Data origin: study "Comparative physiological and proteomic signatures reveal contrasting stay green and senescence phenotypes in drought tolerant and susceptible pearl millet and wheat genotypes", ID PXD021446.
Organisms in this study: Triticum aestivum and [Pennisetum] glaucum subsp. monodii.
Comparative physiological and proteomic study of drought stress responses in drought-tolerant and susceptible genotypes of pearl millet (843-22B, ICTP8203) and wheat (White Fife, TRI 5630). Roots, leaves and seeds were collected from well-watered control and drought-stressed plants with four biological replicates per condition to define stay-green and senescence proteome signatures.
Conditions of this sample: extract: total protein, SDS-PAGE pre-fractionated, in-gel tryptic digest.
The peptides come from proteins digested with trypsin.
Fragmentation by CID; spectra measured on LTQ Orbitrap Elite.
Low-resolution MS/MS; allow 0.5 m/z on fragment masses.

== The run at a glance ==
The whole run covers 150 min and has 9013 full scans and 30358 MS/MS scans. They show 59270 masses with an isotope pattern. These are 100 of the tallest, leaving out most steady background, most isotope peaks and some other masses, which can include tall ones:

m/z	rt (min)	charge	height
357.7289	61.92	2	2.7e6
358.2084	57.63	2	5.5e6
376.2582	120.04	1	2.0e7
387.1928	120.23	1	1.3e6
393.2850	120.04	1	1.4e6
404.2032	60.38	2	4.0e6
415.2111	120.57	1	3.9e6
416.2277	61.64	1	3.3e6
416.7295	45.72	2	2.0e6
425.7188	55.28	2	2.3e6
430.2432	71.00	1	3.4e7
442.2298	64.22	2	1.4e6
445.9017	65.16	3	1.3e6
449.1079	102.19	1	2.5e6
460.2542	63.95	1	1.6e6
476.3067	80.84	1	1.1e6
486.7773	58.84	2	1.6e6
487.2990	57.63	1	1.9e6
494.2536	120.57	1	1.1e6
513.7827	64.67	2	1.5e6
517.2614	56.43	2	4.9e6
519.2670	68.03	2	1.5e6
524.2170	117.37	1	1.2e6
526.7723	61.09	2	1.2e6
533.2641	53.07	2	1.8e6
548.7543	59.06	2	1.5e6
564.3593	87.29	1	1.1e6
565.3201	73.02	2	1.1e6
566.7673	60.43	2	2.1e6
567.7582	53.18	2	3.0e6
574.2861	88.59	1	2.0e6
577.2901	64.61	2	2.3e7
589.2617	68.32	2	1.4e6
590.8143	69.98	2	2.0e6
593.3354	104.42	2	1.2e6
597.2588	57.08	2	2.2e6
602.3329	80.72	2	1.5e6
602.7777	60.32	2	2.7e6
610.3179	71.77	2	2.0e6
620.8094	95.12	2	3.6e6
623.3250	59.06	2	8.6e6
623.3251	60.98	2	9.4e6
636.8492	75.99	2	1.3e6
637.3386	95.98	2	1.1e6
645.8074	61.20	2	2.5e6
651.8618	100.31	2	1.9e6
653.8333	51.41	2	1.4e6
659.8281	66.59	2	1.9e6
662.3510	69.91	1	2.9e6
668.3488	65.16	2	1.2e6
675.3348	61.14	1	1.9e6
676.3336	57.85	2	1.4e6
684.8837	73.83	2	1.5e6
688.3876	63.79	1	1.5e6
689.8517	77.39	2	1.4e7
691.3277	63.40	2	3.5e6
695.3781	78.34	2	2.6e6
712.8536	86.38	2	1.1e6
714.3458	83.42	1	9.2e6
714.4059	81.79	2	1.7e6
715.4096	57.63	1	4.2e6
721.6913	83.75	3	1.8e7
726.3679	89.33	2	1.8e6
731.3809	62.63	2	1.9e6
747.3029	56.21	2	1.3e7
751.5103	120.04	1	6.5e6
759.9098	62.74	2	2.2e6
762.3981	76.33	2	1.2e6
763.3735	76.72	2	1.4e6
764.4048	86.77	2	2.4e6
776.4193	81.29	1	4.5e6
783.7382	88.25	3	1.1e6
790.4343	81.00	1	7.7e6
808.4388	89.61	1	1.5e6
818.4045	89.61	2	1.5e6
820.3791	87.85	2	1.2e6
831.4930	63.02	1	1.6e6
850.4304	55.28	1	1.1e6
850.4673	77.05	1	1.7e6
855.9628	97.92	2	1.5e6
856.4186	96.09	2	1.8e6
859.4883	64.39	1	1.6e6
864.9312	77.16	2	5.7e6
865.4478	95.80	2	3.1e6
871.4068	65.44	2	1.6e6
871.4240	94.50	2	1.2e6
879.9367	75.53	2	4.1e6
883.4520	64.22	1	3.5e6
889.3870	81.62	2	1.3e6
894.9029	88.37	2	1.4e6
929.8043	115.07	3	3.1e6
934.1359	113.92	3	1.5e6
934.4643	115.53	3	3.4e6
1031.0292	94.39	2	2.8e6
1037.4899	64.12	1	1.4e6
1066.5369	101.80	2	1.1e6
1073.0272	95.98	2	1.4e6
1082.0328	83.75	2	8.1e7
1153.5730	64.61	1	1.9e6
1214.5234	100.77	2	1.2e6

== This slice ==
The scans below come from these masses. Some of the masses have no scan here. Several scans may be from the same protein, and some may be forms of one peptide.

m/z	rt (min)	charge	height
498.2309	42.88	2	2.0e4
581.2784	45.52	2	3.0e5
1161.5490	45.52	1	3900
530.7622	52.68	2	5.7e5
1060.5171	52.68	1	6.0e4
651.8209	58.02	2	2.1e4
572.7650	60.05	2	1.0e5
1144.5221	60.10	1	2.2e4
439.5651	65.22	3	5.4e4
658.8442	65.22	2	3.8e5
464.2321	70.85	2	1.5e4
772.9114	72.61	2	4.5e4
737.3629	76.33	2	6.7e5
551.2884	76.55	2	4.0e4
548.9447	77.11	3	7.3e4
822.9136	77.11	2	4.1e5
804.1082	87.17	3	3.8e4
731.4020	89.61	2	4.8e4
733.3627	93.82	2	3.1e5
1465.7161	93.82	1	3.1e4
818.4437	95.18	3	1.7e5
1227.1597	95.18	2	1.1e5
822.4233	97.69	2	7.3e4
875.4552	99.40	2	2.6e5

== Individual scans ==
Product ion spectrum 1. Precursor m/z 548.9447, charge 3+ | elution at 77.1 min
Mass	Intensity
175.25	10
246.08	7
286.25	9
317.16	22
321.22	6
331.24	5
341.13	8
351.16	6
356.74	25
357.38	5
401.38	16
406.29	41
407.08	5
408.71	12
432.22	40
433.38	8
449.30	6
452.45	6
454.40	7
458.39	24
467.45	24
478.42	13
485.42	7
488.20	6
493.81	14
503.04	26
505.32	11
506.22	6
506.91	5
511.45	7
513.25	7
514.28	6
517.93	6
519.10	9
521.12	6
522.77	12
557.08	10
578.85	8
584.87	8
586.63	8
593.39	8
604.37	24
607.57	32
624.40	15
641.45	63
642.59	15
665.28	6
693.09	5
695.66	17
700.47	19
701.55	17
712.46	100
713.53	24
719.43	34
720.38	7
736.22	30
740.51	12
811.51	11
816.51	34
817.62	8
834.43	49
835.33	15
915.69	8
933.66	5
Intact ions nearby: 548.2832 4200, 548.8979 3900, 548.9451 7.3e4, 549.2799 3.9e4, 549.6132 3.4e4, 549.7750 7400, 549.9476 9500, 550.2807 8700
Leading candidate: K[Carbamyl]ADIGIAVDDATDAAR
Assignment confidence: toss-up, 50%
Other contenders: [Carbamyl]-KADIGIAVDDATDAAR - long shot, 35%
These differ only in where the modification sits.
Fragment assignments for the first candidate:
175.25: y1
246.08: y2
317.16: y3
432.22: y4
604.37: y6
719.43: y7
834.43: y8
467.45: y9^2
503.04: y10^2
641.45: b6
321.22: b6^2
712.46: b7
356.74: b7^2
811.51: b8
406.29: b8^2
557.08: b11^2
607.57: b12^2
700.47: b14^2
736.22: b15^2
408.71: y8-18^2
458.39: y9-18^2
493.81: y10-18^2
578.85: y12-18^2
341.13: b3-17
624.40: b6-17
433.38: y4 isotope
642.59: b6 isotope
713.53: b7 isotope
720.38: y7 isotope
835.33: y8 isotope

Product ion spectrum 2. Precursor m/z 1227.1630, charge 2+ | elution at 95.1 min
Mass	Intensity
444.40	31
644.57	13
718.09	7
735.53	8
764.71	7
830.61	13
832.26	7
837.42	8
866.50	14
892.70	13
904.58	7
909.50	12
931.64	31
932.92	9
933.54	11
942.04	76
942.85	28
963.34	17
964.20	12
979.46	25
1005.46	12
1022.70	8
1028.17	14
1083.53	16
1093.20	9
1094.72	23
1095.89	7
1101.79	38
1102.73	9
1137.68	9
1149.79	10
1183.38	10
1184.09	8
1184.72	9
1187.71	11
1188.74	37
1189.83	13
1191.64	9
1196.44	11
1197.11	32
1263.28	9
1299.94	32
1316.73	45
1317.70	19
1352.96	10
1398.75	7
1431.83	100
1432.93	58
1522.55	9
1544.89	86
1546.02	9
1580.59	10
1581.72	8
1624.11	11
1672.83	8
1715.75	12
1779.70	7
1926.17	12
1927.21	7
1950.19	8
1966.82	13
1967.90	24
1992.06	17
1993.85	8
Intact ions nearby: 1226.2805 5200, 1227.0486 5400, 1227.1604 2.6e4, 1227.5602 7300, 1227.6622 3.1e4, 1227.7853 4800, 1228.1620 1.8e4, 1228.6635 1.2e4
Leading candidate: LLEGDPLK[Carbamyl]IDQSGLTGESLPVTK
Assignment confidence: likely, 75%
Other contenders: [Carbamyl]-LLEGDPLKIDQSGLTGESLPVTK - long shot, 10%
These differ only in where the modification sits.
Fragment assignments for the first candidate:
444.40: y4
644.57: y6
830.61: y8
931.64: y9
1101.79: y11
1188.74: y12
1316.73: y13
1431.83: y14
1544.89: y15
1926.17: y18
909.50: b8
1022.70: b9
1137.68: b10
892.70: b8-17
1992.06: b19-18
1102.73: y11 isotope
1189.83: y12 isotope
1317.70: y13 isotope
1432.93: y14 isotope
1546.02: y15 isotope
1927.21: y18 isotope

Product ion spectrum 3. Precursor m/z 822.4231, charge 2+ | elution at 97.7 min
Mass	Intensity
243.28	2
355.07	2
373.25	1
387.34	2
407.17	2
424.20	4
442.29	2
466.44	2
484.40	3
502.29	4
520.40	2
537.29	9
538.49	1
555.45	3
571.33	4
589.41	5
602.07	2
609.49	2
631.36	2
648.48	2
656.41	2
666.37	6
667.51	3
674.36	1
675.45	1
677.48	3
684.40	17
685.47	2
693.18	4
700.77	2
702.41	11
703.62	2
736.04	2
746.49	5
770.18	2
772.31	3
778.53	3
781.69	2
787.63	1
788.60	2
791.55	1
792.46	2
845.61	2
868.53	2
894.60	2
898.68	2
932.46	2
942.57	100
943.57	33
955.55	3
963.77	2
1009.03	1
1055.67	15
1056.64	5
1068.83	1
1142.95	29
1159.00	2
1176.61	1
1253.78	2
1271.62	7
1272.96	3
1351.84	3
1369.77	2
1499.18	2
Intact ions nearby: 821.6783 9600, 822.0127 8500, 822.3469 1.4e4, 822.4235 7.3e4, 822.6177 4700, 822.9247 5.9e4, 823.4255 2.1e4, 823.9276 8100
Leading candidate: DGSLESLPVDELIEK
Assignment confidence: near certain, 99%
Other contenders: none in contention
Fragment assignments:
746.49: y6
942.57: y8
1055.67: y9
1142.95: y10
1271.62: y11
693.18: y12^2
589.41: b6
702.41: b7
898.68: b9
1253.78: y11-18
355.07: b4-18
571.33: b6-18
684.40: b7-18
685.47: b7-18 isotope
943.57: y8 isotope
1056.64: y9 isotope

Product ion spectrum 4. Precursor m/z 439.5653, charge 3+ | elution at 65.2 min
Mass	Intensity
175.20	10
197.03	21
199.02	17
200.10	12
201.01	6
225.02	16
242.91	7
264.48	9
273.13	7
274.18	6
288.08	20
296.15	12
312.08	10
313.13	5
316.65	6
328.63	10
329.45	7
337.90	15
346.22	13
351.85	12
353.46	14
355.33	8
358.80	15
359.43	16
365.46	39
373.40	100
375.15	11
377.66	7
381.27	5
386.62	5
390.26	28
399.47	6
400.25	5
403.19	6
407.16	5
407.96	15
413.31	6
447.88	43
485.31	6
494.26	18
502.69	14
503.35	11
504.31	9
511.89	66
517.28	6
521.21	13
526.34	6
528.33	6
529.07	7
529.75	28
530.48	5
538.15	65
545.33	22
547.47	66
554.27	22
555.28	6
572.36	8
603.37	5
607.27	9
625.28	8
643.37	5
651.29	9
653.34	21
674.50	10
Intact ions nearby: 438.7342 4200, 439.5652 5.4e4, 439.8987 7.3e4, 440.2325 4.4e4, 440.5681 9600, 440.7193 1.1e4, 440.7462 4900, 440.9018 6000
Leading candidate: ELSEIAEQAK[Carbamyl]R
Assignment confidence: very likely, 85%
Other contenders: none in contention
Fragment assignments:
175.20: y1
346.22: y2
545.33: y4
674.50: y5
337.90: y5^2
373.40: y6^2
494.26: y8^2
538.15: y9^2
572.36: b5
643.37: b6
528.33: y4-17
225.02: b2-18
312.08: b3-18

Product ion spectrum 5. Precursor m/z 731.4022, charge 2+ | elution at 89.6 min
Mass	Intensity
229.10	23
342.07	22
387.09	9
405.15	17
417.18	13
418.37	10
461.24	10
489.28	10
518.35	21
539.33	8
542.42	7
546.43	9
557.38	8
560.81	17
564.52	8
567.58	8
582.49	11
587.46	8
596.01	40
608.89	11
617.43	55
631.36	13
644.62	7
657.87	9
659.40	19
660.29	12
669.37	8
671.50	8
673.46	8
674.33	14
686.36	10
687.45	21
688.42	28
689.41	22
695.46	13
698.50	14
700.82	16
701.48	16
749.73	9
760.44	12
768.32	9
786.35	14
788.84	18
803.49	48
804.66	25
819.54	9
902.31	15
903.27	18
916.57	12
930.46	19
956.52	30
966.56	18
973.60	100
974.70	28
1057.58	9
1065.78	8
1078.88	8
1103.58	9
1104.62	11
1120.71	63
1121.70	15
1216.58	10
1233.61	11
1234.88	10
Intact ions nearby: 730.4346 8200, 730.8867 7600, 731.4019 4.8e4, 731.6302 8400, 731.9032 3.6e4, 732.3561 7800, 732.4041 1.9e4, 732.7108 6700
Leading candidate: VEIFGLNK[Carbamyl]LEEK
Assignment confidence: very likely, 90%
Other contenders: none in contention
Fragment assignments:
405.15: y3
518.35: y4
689.41: y5
803.49: y6
916.57: y7
973.60: y8
1120.71: y9
560.81: y9^2
1233.61: y10
617.43: y10^2
229.10: b2
489.28: b4
546.43: b5
659.40: b6
1057.58: b9
671.50: y5-18
956.52: y8-17
1103.58: y9-17
461.24: a4
804.66: y6 isotope
974.70: y8 isotope
1121.70: y9 isotope

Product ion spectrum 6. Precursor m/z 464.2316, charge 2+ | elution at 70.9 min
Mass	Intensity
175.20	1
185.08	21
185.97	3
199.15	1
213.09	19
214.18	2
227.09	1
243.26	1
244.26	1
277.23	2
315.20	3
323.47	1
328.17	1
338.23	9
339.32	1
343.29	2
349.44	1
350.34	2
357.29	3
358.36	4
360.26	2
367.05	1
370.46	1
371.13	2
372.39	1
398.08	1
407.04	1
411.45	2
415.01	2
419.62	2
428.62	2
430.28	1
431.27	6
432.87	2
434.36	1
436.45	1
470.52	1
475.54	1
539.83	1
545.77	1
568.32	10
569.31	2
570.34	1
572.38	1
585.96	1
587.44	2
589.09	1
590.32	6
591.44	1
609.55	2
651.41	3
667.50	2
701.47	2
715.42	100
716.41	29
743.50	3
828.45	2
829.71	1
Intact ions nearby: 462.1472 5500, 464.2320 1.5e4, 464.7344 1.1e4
Leading candidate: VIFDDYR
Assignment confidence: near certain, 99%
Other contenders: none in contention
Fragment assignments:
338.23: y2
568.32: y4
715.42: y5
358.36: y5^2
415.01: y6^2
213.09: b2
360.26: b3
590.32: b5
185.08: a2
569.31: y4 isotope
591.44: b5 isotope
716.41: y5 isotope

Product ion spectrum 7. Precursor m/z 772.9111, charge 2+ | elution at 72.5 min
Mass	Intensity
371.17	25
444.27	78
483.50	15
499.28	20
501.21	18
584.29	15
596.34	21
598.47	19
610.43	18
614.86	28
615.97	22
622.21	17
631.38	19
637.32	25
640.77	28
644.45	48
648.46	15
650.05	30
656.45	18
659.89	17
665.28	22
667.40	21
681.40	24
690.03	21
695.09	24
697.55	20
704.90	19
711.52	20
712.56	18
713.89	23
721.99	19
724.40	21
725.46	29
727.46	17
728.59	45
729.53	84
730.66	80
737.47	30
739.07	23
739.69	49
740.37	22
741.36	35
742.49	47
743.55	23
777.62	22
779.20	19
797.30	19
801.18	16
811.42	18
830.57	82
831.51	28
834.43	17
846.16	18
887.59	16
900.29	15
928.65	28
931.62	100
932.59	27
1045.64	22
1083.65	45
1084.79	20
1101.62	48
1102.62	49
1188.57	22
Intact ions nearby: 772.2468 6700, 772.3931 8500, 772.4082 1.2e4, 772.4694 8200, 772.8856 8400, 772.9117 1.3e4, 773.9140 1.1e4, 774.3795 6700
Leading candidate: IDQSGLTGESLPVTK
Assignment confidence: near certain, 99%
Other contenders: none in contention
Fragment assignments:
644.45: y6
830.57: y8
931.62: y9
1101.62: y11
1188.57: y12
501.21: b5
596.34: b6-18
444.27: b4 or y4
831.51: y8 isotope
932.59: y9 isotope

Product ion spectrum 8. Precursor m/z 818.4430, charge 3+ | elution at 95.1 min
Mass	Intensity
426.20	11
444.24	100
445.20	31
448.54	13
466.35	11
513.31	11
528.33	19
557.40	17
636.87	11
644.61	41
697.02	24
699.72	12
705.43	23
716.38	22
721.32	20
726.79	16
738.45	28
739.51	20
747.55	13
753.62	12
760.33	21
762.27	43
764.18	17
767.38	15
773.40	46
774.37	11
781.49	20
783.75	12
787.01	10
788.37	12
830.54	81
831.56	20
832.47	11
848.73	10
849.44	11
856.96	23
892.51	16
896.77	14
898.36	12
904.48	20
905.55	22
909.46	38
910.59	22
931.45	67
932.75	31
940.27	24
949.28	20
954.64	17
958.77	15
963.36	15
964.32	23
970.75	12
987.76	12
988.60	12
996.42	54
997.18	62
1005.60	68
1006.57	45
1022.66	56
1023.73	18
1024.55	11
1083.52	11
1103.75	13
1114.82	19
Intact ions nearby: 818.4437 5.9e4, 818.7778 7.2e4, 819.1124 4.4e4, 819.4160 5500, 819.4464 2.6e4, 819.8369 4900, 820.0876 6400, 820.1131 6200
Compared with scan 7, this peptide measures about 908.50 Da heavier. The peaks in common include scan 7's y6, y8 and y9.
Leading candidate: LLEGDPLK[Carbamyl]IDQSGLTGESLPVTK
Assignment confidence: very likely, 90%
Other contenders: none in contention
Fragment assignments:
444.24: y4
557.40: y5
644.61: y6
773.40: y7
830.54: y8
931.45: y9
716.38: y14^2
528.33: b5
738.45: b7
909.46: b8
1022.66: b9
705.43: b13^2
762.27: b14^2
905.55: b17^2
949.28: b18^2
1005.60: b19^2
1103.75: b21^2
892.51: b8-17
445.20: y4 isotope
774.37: y7 isotope
831.56: y8 isotope
910.59: b8 isotope
1023.73: b9 isotope

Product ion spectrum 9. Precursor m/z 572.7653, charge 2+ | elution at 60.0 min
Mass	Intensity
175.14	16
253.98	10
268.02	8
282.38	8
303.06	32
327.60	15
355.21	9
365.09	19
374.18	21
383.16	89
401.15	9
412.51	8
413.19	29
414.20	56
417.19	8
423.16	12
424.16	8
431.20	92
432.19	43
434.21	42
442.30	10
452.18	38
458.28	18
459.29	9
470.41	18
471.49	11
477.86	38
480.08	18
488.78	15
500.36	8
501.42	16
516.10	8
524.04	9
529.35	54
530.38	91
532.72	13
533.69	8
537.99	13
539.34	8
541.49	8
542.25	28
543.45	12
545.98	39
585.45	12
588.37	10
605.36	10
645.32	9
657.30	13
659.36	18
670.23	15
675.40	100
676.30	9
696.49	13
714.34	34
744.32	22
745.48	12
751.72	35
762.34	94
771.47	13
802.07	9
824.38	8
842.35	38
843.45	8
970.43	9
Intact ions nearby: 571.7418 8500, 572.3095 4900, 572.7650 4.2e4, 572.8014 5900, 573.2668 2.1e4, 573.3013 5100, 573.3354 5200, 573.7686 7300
Leading candidate: [Gln->pyro-Glu]-QGLTSDEGAQR
Assignment confidence: near certain, 99%
Other contenders: none in contention
Fragment assignments:
175.14: y1
303.06: y2
374.18: y3
431.20: y4
675.40: y6
762.34: y7
488.78: y9^2
383.16: b4
714.34: b7
842.35: b9
970.43: b10
413.19: y4-18
414.20: y4-17
542.25: y5-18
657.30: y6-18
744.32: y7-18
365.09: b4-18
452.18: b5-18
824.38: b9-18
355.21: a4
543.45: y5-18 isotope
676.30: y6 isotope
745.48: y7-18 isotope
843.45: b9 isotope

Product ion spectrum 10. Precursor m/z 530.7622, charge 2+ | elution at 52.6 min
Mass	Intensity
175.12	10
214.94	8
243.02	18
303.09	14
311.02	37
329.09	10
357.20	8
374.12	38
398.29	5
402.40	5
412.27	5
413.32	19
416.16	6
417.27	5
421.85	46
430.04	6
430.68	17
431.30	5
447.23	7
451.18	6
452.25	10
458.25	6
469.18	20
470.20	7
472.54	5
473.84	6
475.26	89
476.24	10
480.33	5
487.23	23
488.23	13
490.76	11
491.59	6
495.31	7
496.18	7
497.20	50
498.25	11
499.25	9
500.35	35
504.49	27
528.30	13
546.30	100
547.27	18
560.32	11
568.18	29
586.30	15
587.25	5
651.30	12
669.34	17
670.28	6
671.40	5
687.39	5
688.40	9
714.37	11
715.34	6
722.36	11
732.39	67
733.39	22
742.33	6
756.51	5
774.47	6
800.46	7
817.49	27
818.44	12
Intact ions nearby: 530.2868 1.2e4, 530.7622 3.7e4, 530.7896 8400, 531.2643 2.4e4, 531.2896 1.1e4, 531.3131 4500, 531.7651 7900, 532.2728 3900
Leading candidate: EAQWATAQR
Assignment confidence: near certain, 99%
Other contenders: none in contention
Fragment assignments:
175.12: y1
303.09: y2
374.12: y3
475.26: y4
546.30: y5
732.39: y6
430.68: y7^2
329.09: b3
586.30: b5
687.39: b6
357.20: y3-17
458.25: y4-17
528.30: y5-18
714.37: y6-18
421.85: y7-18^2
497.20: b4-18
568.18: b5-18
669.34: b6-18
487.23: a4
476.24: y4 isotope
498.25: b4-18 isotope
547.27: y5 isotope
587.25: b5 isotope
733.39: y6 isotope

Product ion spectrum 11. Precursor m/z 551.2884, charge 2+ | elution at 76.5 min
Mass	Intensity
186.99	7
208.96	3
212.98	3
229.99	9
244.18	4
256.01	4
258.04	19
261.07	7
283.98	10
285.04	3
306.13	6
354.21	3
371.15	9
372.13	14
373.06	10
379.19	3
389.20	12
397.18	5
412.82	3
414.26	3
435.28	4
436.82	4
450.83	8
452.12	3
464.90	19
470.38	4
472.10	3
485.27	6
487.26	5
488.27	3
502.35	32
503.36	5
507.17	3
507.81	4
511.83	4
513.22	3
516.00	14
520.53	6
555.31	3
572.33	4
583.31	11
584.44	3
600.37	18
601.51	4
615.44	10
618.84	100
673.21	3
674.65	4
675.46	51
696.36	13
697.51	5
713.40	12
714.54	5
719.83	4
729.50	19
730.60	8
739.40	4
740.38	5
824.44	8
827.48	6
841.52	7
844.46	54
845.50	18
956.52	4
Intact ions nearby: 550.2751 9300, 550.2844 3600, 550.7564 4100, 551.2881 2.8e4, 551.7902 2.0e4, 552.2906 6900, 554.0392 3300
Leading candidate: AWDNLLQNK
Assignment confidence: near certain, 99%
Other contenders: none in contention
Fragment assignments:
389.20: y3
502.35: y4
615.44: y5
729.50: y6
844.46: y7
516.00: y8^2
258.04: b2
487.26: b4
600.37: b5
713.40: b6
841.52: b7
244.18: y2-17
371.15: y3-18
372.13: y3-17
485.27: y4-17
827.48: y7-17
583.31: b5-17
696.36: b6-17
824.44: b7-17
572.33: a5
503.36: y4 isotope
584.44: b5-17 isotope
601.51: b5 isotope
697.51: b6-17 isotope
714.54: b6 isotope
730.60: y6 isotope
845.50: y7 isotope

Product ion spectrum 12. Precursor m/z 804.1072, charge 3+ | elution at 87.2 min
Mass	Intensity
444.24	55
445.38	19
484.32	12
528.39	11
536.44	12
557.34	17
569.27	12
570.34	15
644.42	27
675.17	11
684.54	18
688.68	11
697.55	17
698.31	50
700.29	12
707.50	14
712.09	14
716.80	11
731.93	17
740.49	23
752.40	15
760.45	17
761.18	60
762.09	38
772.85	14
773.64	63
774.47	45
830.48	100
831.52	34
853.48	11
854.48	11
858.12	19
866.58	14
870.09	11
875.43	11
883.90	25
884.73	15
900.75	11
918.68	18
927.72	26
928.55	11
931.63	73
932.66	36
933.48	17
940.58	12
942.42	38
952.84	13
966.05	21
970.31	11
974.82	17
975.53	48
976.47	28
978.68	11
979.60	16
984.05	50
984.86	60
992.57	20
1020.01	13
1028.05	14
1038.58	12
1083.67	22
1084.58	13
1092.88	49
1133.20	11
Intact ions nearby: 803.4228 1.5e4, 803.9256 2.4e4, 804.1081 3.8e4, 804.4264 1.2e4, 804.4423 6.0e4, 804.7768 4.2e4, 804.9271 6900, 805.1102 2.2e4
Against scan 8, the neutral mass is about 43.01 Da lighter. The peaks in common include that scan's b5, y4, y5, y6, y7, y8 and y9. Shifted by that mass, divided by the ion's charge: scan 8's b8 to 866.58, b9 to 979.60, b14^2 to 740.49, b17^2 to 883.90, b18^2 to 927.72.
Leading candidate: LLEGDPLKIDQSGLTGESLPVTK
Assignment confidence: near certain, 99%
Other contenders: none in contention
Fragment assignments:
444.24: y4
557.34: y5
644.42: y6
773.64: y7
830.48: y8
931.63: y9
772.85: y15^2
942.42: y18^2
1028.05: y20^2
1092.88: y21^2
528.39: b5
866.58: b8
979.60: b9
740.49: b14^2
883.90: b17^2
927.72: b18^2
984.05: b19^2
445.38: y4 isotope
831.52: y8 isotope
932.66: y9 isotope

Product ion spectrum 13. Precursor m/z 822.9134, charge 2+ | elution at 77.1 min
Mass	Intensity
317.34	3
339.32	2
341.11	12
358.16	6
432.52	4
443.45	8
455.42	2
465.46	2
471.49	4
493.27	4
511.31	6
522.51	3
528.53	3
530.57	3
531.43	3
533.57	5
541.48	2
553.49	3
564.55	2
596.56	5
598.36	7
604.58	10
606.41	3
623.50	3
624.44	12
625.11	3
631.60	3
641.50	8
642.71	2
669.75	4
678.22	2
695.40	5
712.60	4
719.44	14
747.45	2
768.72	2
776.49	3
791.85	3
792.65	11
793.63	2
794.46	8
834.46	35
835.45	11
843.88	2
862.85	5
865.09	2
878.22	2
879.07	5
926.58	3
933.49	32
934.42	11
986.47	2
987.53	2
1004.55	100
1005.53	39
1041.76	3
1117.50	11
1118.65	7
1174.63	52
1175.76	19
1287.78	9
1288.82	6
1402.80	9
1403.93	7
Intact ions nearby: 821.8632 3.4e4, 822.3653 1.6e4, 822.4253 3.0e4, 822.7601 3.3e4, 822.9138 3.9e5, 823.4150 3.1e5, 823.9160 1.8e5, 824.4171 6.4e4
Leading candidate: K[Carbamyl]ADIGIAVDDATDAAR
Assignment confidence: likely, 80%
Other contenders: [Carbamyl]-KADIGIAVDDATDAAR - long shot, 10%
These differ only in where the modification sits.
Fragment assignments for the first candidate:
317.34: y3
604.58: y6
719.44: y7
834.46: y8
933.49: y9
1004.55: y10
1117.50: y11
1174.63: y12
1287.78: y13
1402.80: y14
358.16: b3
471.49: b4
641.50: b6
712.60: b7
926.58: b9
1041.76: b10
986.47: y10-18
987.53: y10-17
341.11: b3-17
511.31: b5-17
623.50: b6-18
624.44: b6-17
695.40: b7-17
794.46: b8-17
443.45: a4
835.45: y8 isotope
934.42: y9 isotope
1005.53: y10 isotope
1118.65: y11 isotope
1175.76: y12 isotope
1288.82: y13 isotope
1403.93: y14 isotope

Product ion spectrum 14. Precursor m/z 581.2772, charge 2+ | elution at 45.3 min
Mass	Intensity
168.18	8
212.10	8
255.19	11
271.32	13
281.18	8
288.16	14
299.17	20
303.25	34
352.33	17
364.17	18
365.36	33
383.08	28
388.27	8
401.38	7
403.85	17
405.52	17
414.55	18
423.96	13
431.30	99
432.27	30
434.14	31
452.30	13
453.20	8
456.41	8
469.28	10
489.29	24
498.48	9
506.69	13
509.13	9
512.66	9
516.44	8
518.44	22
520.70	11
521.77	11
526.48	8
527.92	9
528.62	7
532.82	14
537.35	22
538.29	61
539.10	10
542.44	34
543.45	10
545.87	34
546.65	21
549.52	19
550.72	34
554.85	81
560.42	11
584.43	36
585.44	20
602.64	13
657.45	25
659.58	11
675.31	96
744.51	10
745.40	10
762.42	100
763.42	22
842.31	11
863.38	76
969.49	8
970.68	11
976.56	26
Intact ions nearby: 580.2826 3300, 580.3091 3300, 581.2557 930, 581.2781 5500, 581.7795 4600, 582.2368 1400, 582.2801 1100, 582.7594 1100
Against scan 9, this peptide measures about 17.02 Da heavier. Recurring here: scan 9's y2, y4, y6 and y7.
Leading candidate: QGLTSDEGAQR
Assignment confidence: near certain, 99%
Other contenders: none in contention
Fragment assignments:
303.25: y2
431.30: y4
560.42: y5
675.31: y6
762.42: y7
863.38: y8
976.56: y9
299.17: b3
168.18: b2-18
281.18: b3-18
469.28: b5-18
842.31: b9-17
969.49: b10-18
271.32: a3
432.27: y4 isotope
763.42: y7 isotope

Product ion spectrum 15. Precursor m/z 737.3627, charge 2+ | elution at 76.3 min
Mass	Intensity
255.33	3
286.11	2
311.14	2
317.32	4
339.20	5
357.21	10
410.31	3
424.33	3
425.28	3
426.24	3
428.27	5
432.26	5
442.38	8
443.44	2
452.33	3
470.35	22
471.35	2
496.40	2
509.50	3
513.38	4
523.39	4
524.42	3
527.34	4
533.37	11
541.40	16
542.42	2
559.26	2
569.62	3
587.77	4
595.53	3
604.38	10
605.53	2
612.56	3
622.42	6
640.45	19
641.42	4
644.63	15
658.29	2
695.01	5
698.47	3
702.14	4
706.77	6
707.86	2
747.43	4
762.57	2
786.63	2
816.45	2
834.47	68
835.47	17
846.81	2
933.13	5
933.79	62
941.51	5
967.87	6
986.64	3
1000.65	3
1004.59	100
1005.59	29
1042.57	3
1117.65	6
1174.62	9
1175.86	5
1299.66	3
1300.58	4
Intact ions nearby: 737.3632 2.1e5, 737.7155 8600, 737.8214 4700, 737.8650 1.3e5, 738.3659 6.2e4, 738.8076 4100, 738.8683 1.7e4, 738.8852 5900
Leading candidate: ADIGIAVDDATDAAR
Assignment confidence: near certain, 99%
Other contenders: none in contention
Fragment assignments:
317.32: y3
432.26: y4
533.37: y5
604.38: y6
834.47: y8
1004.59: y10
1117.65: y11
1174.62: y12
644.63: y13^2
357.21: b4
470.35: b5
541.40: b6
640.45: b7
941.51: b10
1042.57: b11
1299.66: b14
816.45: y8-18
339.20: b4-18
452.33: b5-18
523.39: b6-18
622.42: b7-18
442.38: a5
513.38: a6
471.35: b5 isotope
542.42: b6 isotope
605.53: y6 isotope
641.42: b7 isotope
835.47: y8 isotope
1005.59: y10 isotope

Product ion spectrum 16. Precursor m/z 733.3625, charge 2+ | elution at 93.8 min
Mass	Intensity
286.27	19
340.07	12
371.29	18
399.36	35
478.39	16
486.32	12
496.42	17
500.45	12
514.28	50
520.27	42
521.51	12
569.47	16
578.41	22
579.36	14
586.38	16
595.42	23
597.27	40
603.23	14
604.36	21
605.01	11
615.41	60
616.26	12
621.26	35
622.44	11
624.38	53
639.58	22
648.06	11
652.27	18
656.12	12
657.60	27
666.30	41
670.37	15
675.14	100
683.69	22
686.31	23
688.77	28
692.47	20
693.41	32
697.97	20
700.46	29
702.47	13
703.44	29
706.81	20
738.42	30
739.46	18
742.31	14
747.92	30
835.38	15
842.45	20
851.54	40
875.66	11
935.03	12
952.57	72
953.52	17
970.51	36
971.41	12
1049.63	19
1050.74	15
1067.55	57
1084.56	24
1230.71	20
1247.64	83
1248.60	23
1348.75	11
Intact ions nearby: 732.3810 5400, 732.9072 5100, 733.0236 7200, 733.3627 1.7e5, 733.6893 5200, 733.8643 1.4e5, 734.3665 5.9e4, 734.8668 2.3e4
Leading candidate: GLDIDTINQNYTV
Assignment confidence: near certain, 99%
Other contenders: none in contention
Fragment assignments:
624.38: y5
738.42: y6
851.54: y7
952.57: y8
1067.55: y9
286.27: b3
399.36: b4
514.28: b5
615.41: b6
842.45: b8
970.51: b9
1084.56: b10
1247.64: b11
1348.75: b12
597.27: b6-18
1230.71: b11-17
371.29: a4
486.32: a5
700.46: a7
496.42: y4 or b5-18
616.26: b6 isotope
739.46: y6 isotope
971.41: b9 isotope
1248.60: b11 isotope

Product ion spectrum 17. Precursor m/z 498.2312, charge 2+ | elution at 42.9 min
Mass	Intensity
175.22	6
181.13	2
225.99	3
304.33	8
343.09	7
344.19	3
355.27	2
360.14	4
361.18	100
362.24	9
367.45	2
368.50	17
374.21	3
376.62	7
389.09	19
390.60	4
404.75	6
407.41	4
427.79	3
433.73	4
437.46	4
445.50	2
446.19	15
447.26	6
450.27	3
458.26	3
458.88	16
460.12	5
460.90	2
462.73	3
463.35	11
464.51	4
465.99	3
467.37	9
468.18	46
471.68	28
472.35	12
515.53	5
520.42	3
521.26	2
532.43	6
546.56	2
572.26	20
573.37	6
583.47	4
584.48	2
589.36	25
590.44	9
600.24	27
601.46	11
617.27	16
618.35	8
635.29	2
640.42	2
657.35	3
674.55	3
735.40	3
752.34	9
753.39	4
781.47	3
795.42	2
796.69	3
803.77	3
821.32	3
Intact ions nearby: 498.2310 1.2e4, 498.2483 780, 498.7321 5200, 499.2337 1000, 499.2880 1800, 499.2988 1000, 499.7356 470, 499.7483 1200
Leading candidate: ENYGK[Carbamyl]GER
Assignment confidence: very likely, 90%
Other contenders: none in contention
Fragment assignments:
175.22: y1
304.33: y2
361.18: y3
532.43: y4
589.36: y5
752.34: y6
635.29: b5
821.32: b7
572.26: y5-17
735.40: y6-17
389.09: b3-18
446.19: b4-18
617.27: b5-18
362.24: y3 isotope
573.37: y5-17 isotope
590.44: y5 isotope
753.39: y6 isotope

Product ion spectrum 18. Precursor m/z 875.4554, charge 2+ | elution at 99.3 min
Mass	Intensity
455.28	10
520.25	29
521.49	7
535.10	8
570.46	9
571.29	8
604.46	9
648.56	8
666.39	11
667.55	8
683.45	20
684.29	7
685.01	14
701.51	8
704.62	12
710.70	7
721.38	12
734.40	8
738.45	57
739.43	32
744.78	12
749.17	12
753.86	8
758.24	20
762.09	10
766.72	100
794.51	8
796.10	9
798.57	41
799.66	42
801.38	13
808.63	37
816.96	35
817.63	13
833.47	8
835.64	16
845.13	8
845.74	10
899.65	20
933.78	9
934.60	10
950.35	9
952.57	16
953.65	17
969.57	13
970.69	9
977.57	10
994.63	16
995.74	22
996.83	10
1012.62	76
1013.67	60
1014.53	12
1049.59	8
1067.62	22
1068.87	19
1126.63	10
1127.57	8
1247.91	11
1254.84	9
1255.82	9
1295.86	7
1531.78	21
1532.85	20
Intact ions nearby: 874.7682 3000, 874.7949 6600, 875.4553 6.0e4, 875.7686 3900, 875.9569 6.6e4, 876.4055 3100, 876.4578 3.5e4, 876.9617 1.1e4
Compared with scan 16, the neutral mass is about 284.19 Da heavier. The peaks in common include scan 16's y6, y8 and y9. Moved by the same mass: that scan's b3 to 570.46 (b5 here), b4 to 683.45 (b6 here), b5 to 798.57 (b7 here), b6 to 899.65 (b8 here), b8 to 1126.63 (b10 here).
Leading candidate: [Carbamyl]-LKGLDIDTINQNYTV
Assignment confidence: likely, 65%
Other contenders: LK[Carbamyl]GLDIDTINQNYTV - long shot, 20%
These differ only in where the modification sits.
Fragment assignments for the first candidate:
738.45: y6
952.57: y8
1067.62: y9
1295.86: y11
455.28: b4
570.46: b5
683.45: b6
798.57: b7
899.65: b8
1012.62: b9
1126.63: b10
1254.84: b11
685.01: b12^2
1531.78: b13
766.72: b13^2
816.96: b14^2
721.38: y6-17
833.47: y7-18
934.60: y8-18
1049.59: y9-18
666.39: b6-17
994.63: b9-18
684.29: b6 isotope
739.43: y6 isotope
1013.67: b9 isotope
1127.57: b10 isotope
1532.85: b13 isotope

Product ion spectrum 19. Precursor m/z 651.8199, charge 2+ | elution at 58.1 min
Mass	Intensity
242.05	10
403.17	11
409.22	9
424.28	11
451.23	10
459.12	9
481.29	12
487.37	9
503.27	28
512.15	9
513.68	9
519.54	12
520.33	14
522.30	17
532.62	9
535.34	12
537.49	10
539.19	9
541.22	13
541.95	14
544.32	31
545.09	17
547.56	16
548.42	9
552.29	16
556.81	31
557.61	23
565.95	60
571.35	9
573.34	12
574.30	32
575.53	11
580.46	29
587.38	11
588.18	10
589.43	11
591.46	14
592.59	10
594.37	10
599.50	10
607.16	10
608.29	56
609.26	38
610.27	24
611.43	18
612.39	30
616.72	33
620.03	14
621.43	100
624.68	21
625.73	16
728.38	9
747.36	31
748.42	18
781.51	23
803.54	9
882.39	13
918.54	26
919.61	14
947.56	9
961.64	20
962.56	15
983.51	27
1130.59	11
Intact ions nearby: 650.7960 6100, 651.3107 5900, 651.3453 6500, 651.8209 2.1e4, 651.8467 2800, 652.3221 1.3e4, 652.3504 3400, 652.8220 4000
Leading candidate: TAFTTK[Carbamyl]ENYGK
Assignment confidence: very likely, 90%
Other contenders: none in contention
Fragment assignments:
481.29: y4
781.51: y6
882.39: y7
983.51: y8
1130.59: y9
565.95: y9^2
522.30: b5
403.17: b4-18
918.54: b8-18
919.61: b8-18 isotope

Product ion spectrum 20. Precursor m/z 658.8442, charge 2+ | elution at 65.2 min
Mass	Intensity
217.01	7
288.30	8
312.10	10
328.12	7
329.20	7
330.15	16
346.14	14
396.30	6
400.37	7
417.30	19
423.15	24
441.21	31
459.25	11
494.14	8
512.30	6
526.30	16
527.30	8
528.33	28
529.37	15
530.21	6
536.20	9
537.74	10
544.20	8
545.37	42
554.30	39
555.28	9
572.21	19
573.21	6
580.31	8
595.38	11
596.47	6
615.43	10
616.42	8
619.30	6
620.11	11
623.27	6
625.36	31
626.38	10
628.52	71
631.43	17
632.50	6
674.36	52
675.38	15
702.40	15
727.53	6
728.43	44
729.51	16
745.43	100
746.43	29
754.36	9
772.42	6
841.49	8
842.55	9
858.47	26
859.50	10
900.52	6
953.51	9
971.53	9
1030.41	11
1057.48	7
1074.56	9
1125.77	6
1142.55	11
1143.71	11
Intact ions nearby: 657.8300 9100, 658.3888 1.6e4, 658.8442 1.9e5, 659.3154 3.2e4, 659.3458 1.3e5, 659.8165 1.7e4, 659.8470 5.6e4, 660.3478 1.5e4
Same neutral mass as scan 4, in a different charge state and at about the same time. Shared peaks include that scan's b5, y2, y4, y5 and y9^2.
Leading candidate: ELSEIAEQAK[Carbamyl]R
Assignment confidence: very likely, 90%
Other contenders: none in contention
Fragment assignments:
346.14: y2
417.30: y3
545.37: y4
674.36: y5
745.43: y6
858.47: y7
1074.56: y9
537.74: y9^2
330.15: b3
459.25: b4
572.21: b5
772.42: b7
900.52: b8
971.53: b9
1142.55: b10
328.12: y2-18
329.20: y2-17
400.37: y3-17
528.33: y4-17
727.53: y6-18
841.49: y7-17
1057.48: y9-17
312.10: b3-18
441.21: b4-18
554.30: b5-18
625.36: b6-18
754.36: b7-18
953.51: b9-18
555.28: b5-18 isotope
573.21: b5 isotope
626.38: b6-18 isotope
675.38: y5 isotope
746.43: y6 isotope
859.50: y7 isotope

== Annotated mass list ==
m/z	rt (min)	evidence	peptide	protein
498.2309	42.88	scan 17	ENYGK[Carbamyl]GER	ha1
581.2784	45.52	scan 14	QGLTSDEGAQR	ha1
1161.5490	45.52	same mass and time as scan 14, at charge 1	QGLTSDEGAQR	ha1
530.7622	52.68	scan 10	EAQWATAQR	ha1
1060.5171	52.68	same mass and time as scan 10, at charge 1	EAQWATAQR	ha1
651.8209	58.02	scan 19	TAFTTK[Carbamyl]ENYGK	ha1
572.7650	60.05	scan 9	[Gln->pyro-Glu]-QGLTSDEGAQR	ha1
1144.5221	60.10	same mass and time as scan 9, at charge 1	[Gln->pyro-Glu]-QGLTSDEGAQR	ha1
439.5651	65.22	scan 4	ELSEIAEQAK[Carbamyl]R	ha1
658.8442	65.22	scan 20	ELSEIAEQAK[Carbamyl]R	ha1
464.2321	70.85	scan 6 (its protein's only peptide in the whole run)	VIFDDYR	dolichyl-diphosphooligosaccharide--protein glycotransferase (A0A7H4LQI6) (rests on one peptide)
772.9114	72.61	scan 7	IDQSGLTGESLPVTK	ha1
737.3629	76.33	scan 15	ADIGIAVDDATDAAR	ha1
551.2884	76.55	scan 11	AWDNLLQNK	ha1
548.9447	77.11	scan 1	K[Carbamyl]ADIGIAVDDATDAAR (site uncertain)	ha1
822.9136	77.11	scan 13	K[Carbamyl]ADIGIAVDDATDAAR (site uncertain)	ha1
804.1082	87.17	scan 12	LLEGDPLKIDQSGLTGESLPVTK	ha1
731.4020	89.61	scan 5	VEIFGLNK[Carbamyl]LEEK	ha1
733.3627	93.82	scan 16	GLDIDTINQNYTV	ha1
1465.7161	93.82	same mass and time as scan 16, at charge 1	GLDIDTINQNYTV	ha1
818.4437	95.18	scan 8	LLEGDPLK[Carbamyl]IDQSGLTGESLPVTK	ha1
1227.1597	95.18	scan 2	LLEGDPLK[Carbamyl]IDQSGLTGESLPVTK (site uncertain)	ha1
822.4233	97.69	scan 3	DGSLESLPVDELIEK	ha1
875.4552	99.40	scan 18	[Carbamyl]-LKGLDIDTINQNYTV (site uncertain)	ha1

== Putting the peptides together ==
- Scans 1, 2, 3, 4, 5, 7, 8, 9, 10, 11, 12, 13, 14, 15, 16, 17, 18, 19 and 20: 14 peptides of Plasma membrane ATPase (ha1, P83970, Triticum aestivum). These scans cover residues 31-53, 168-190, 543-557, 598-613, 849-880, 904-914 and 937-951 of its 951 residues.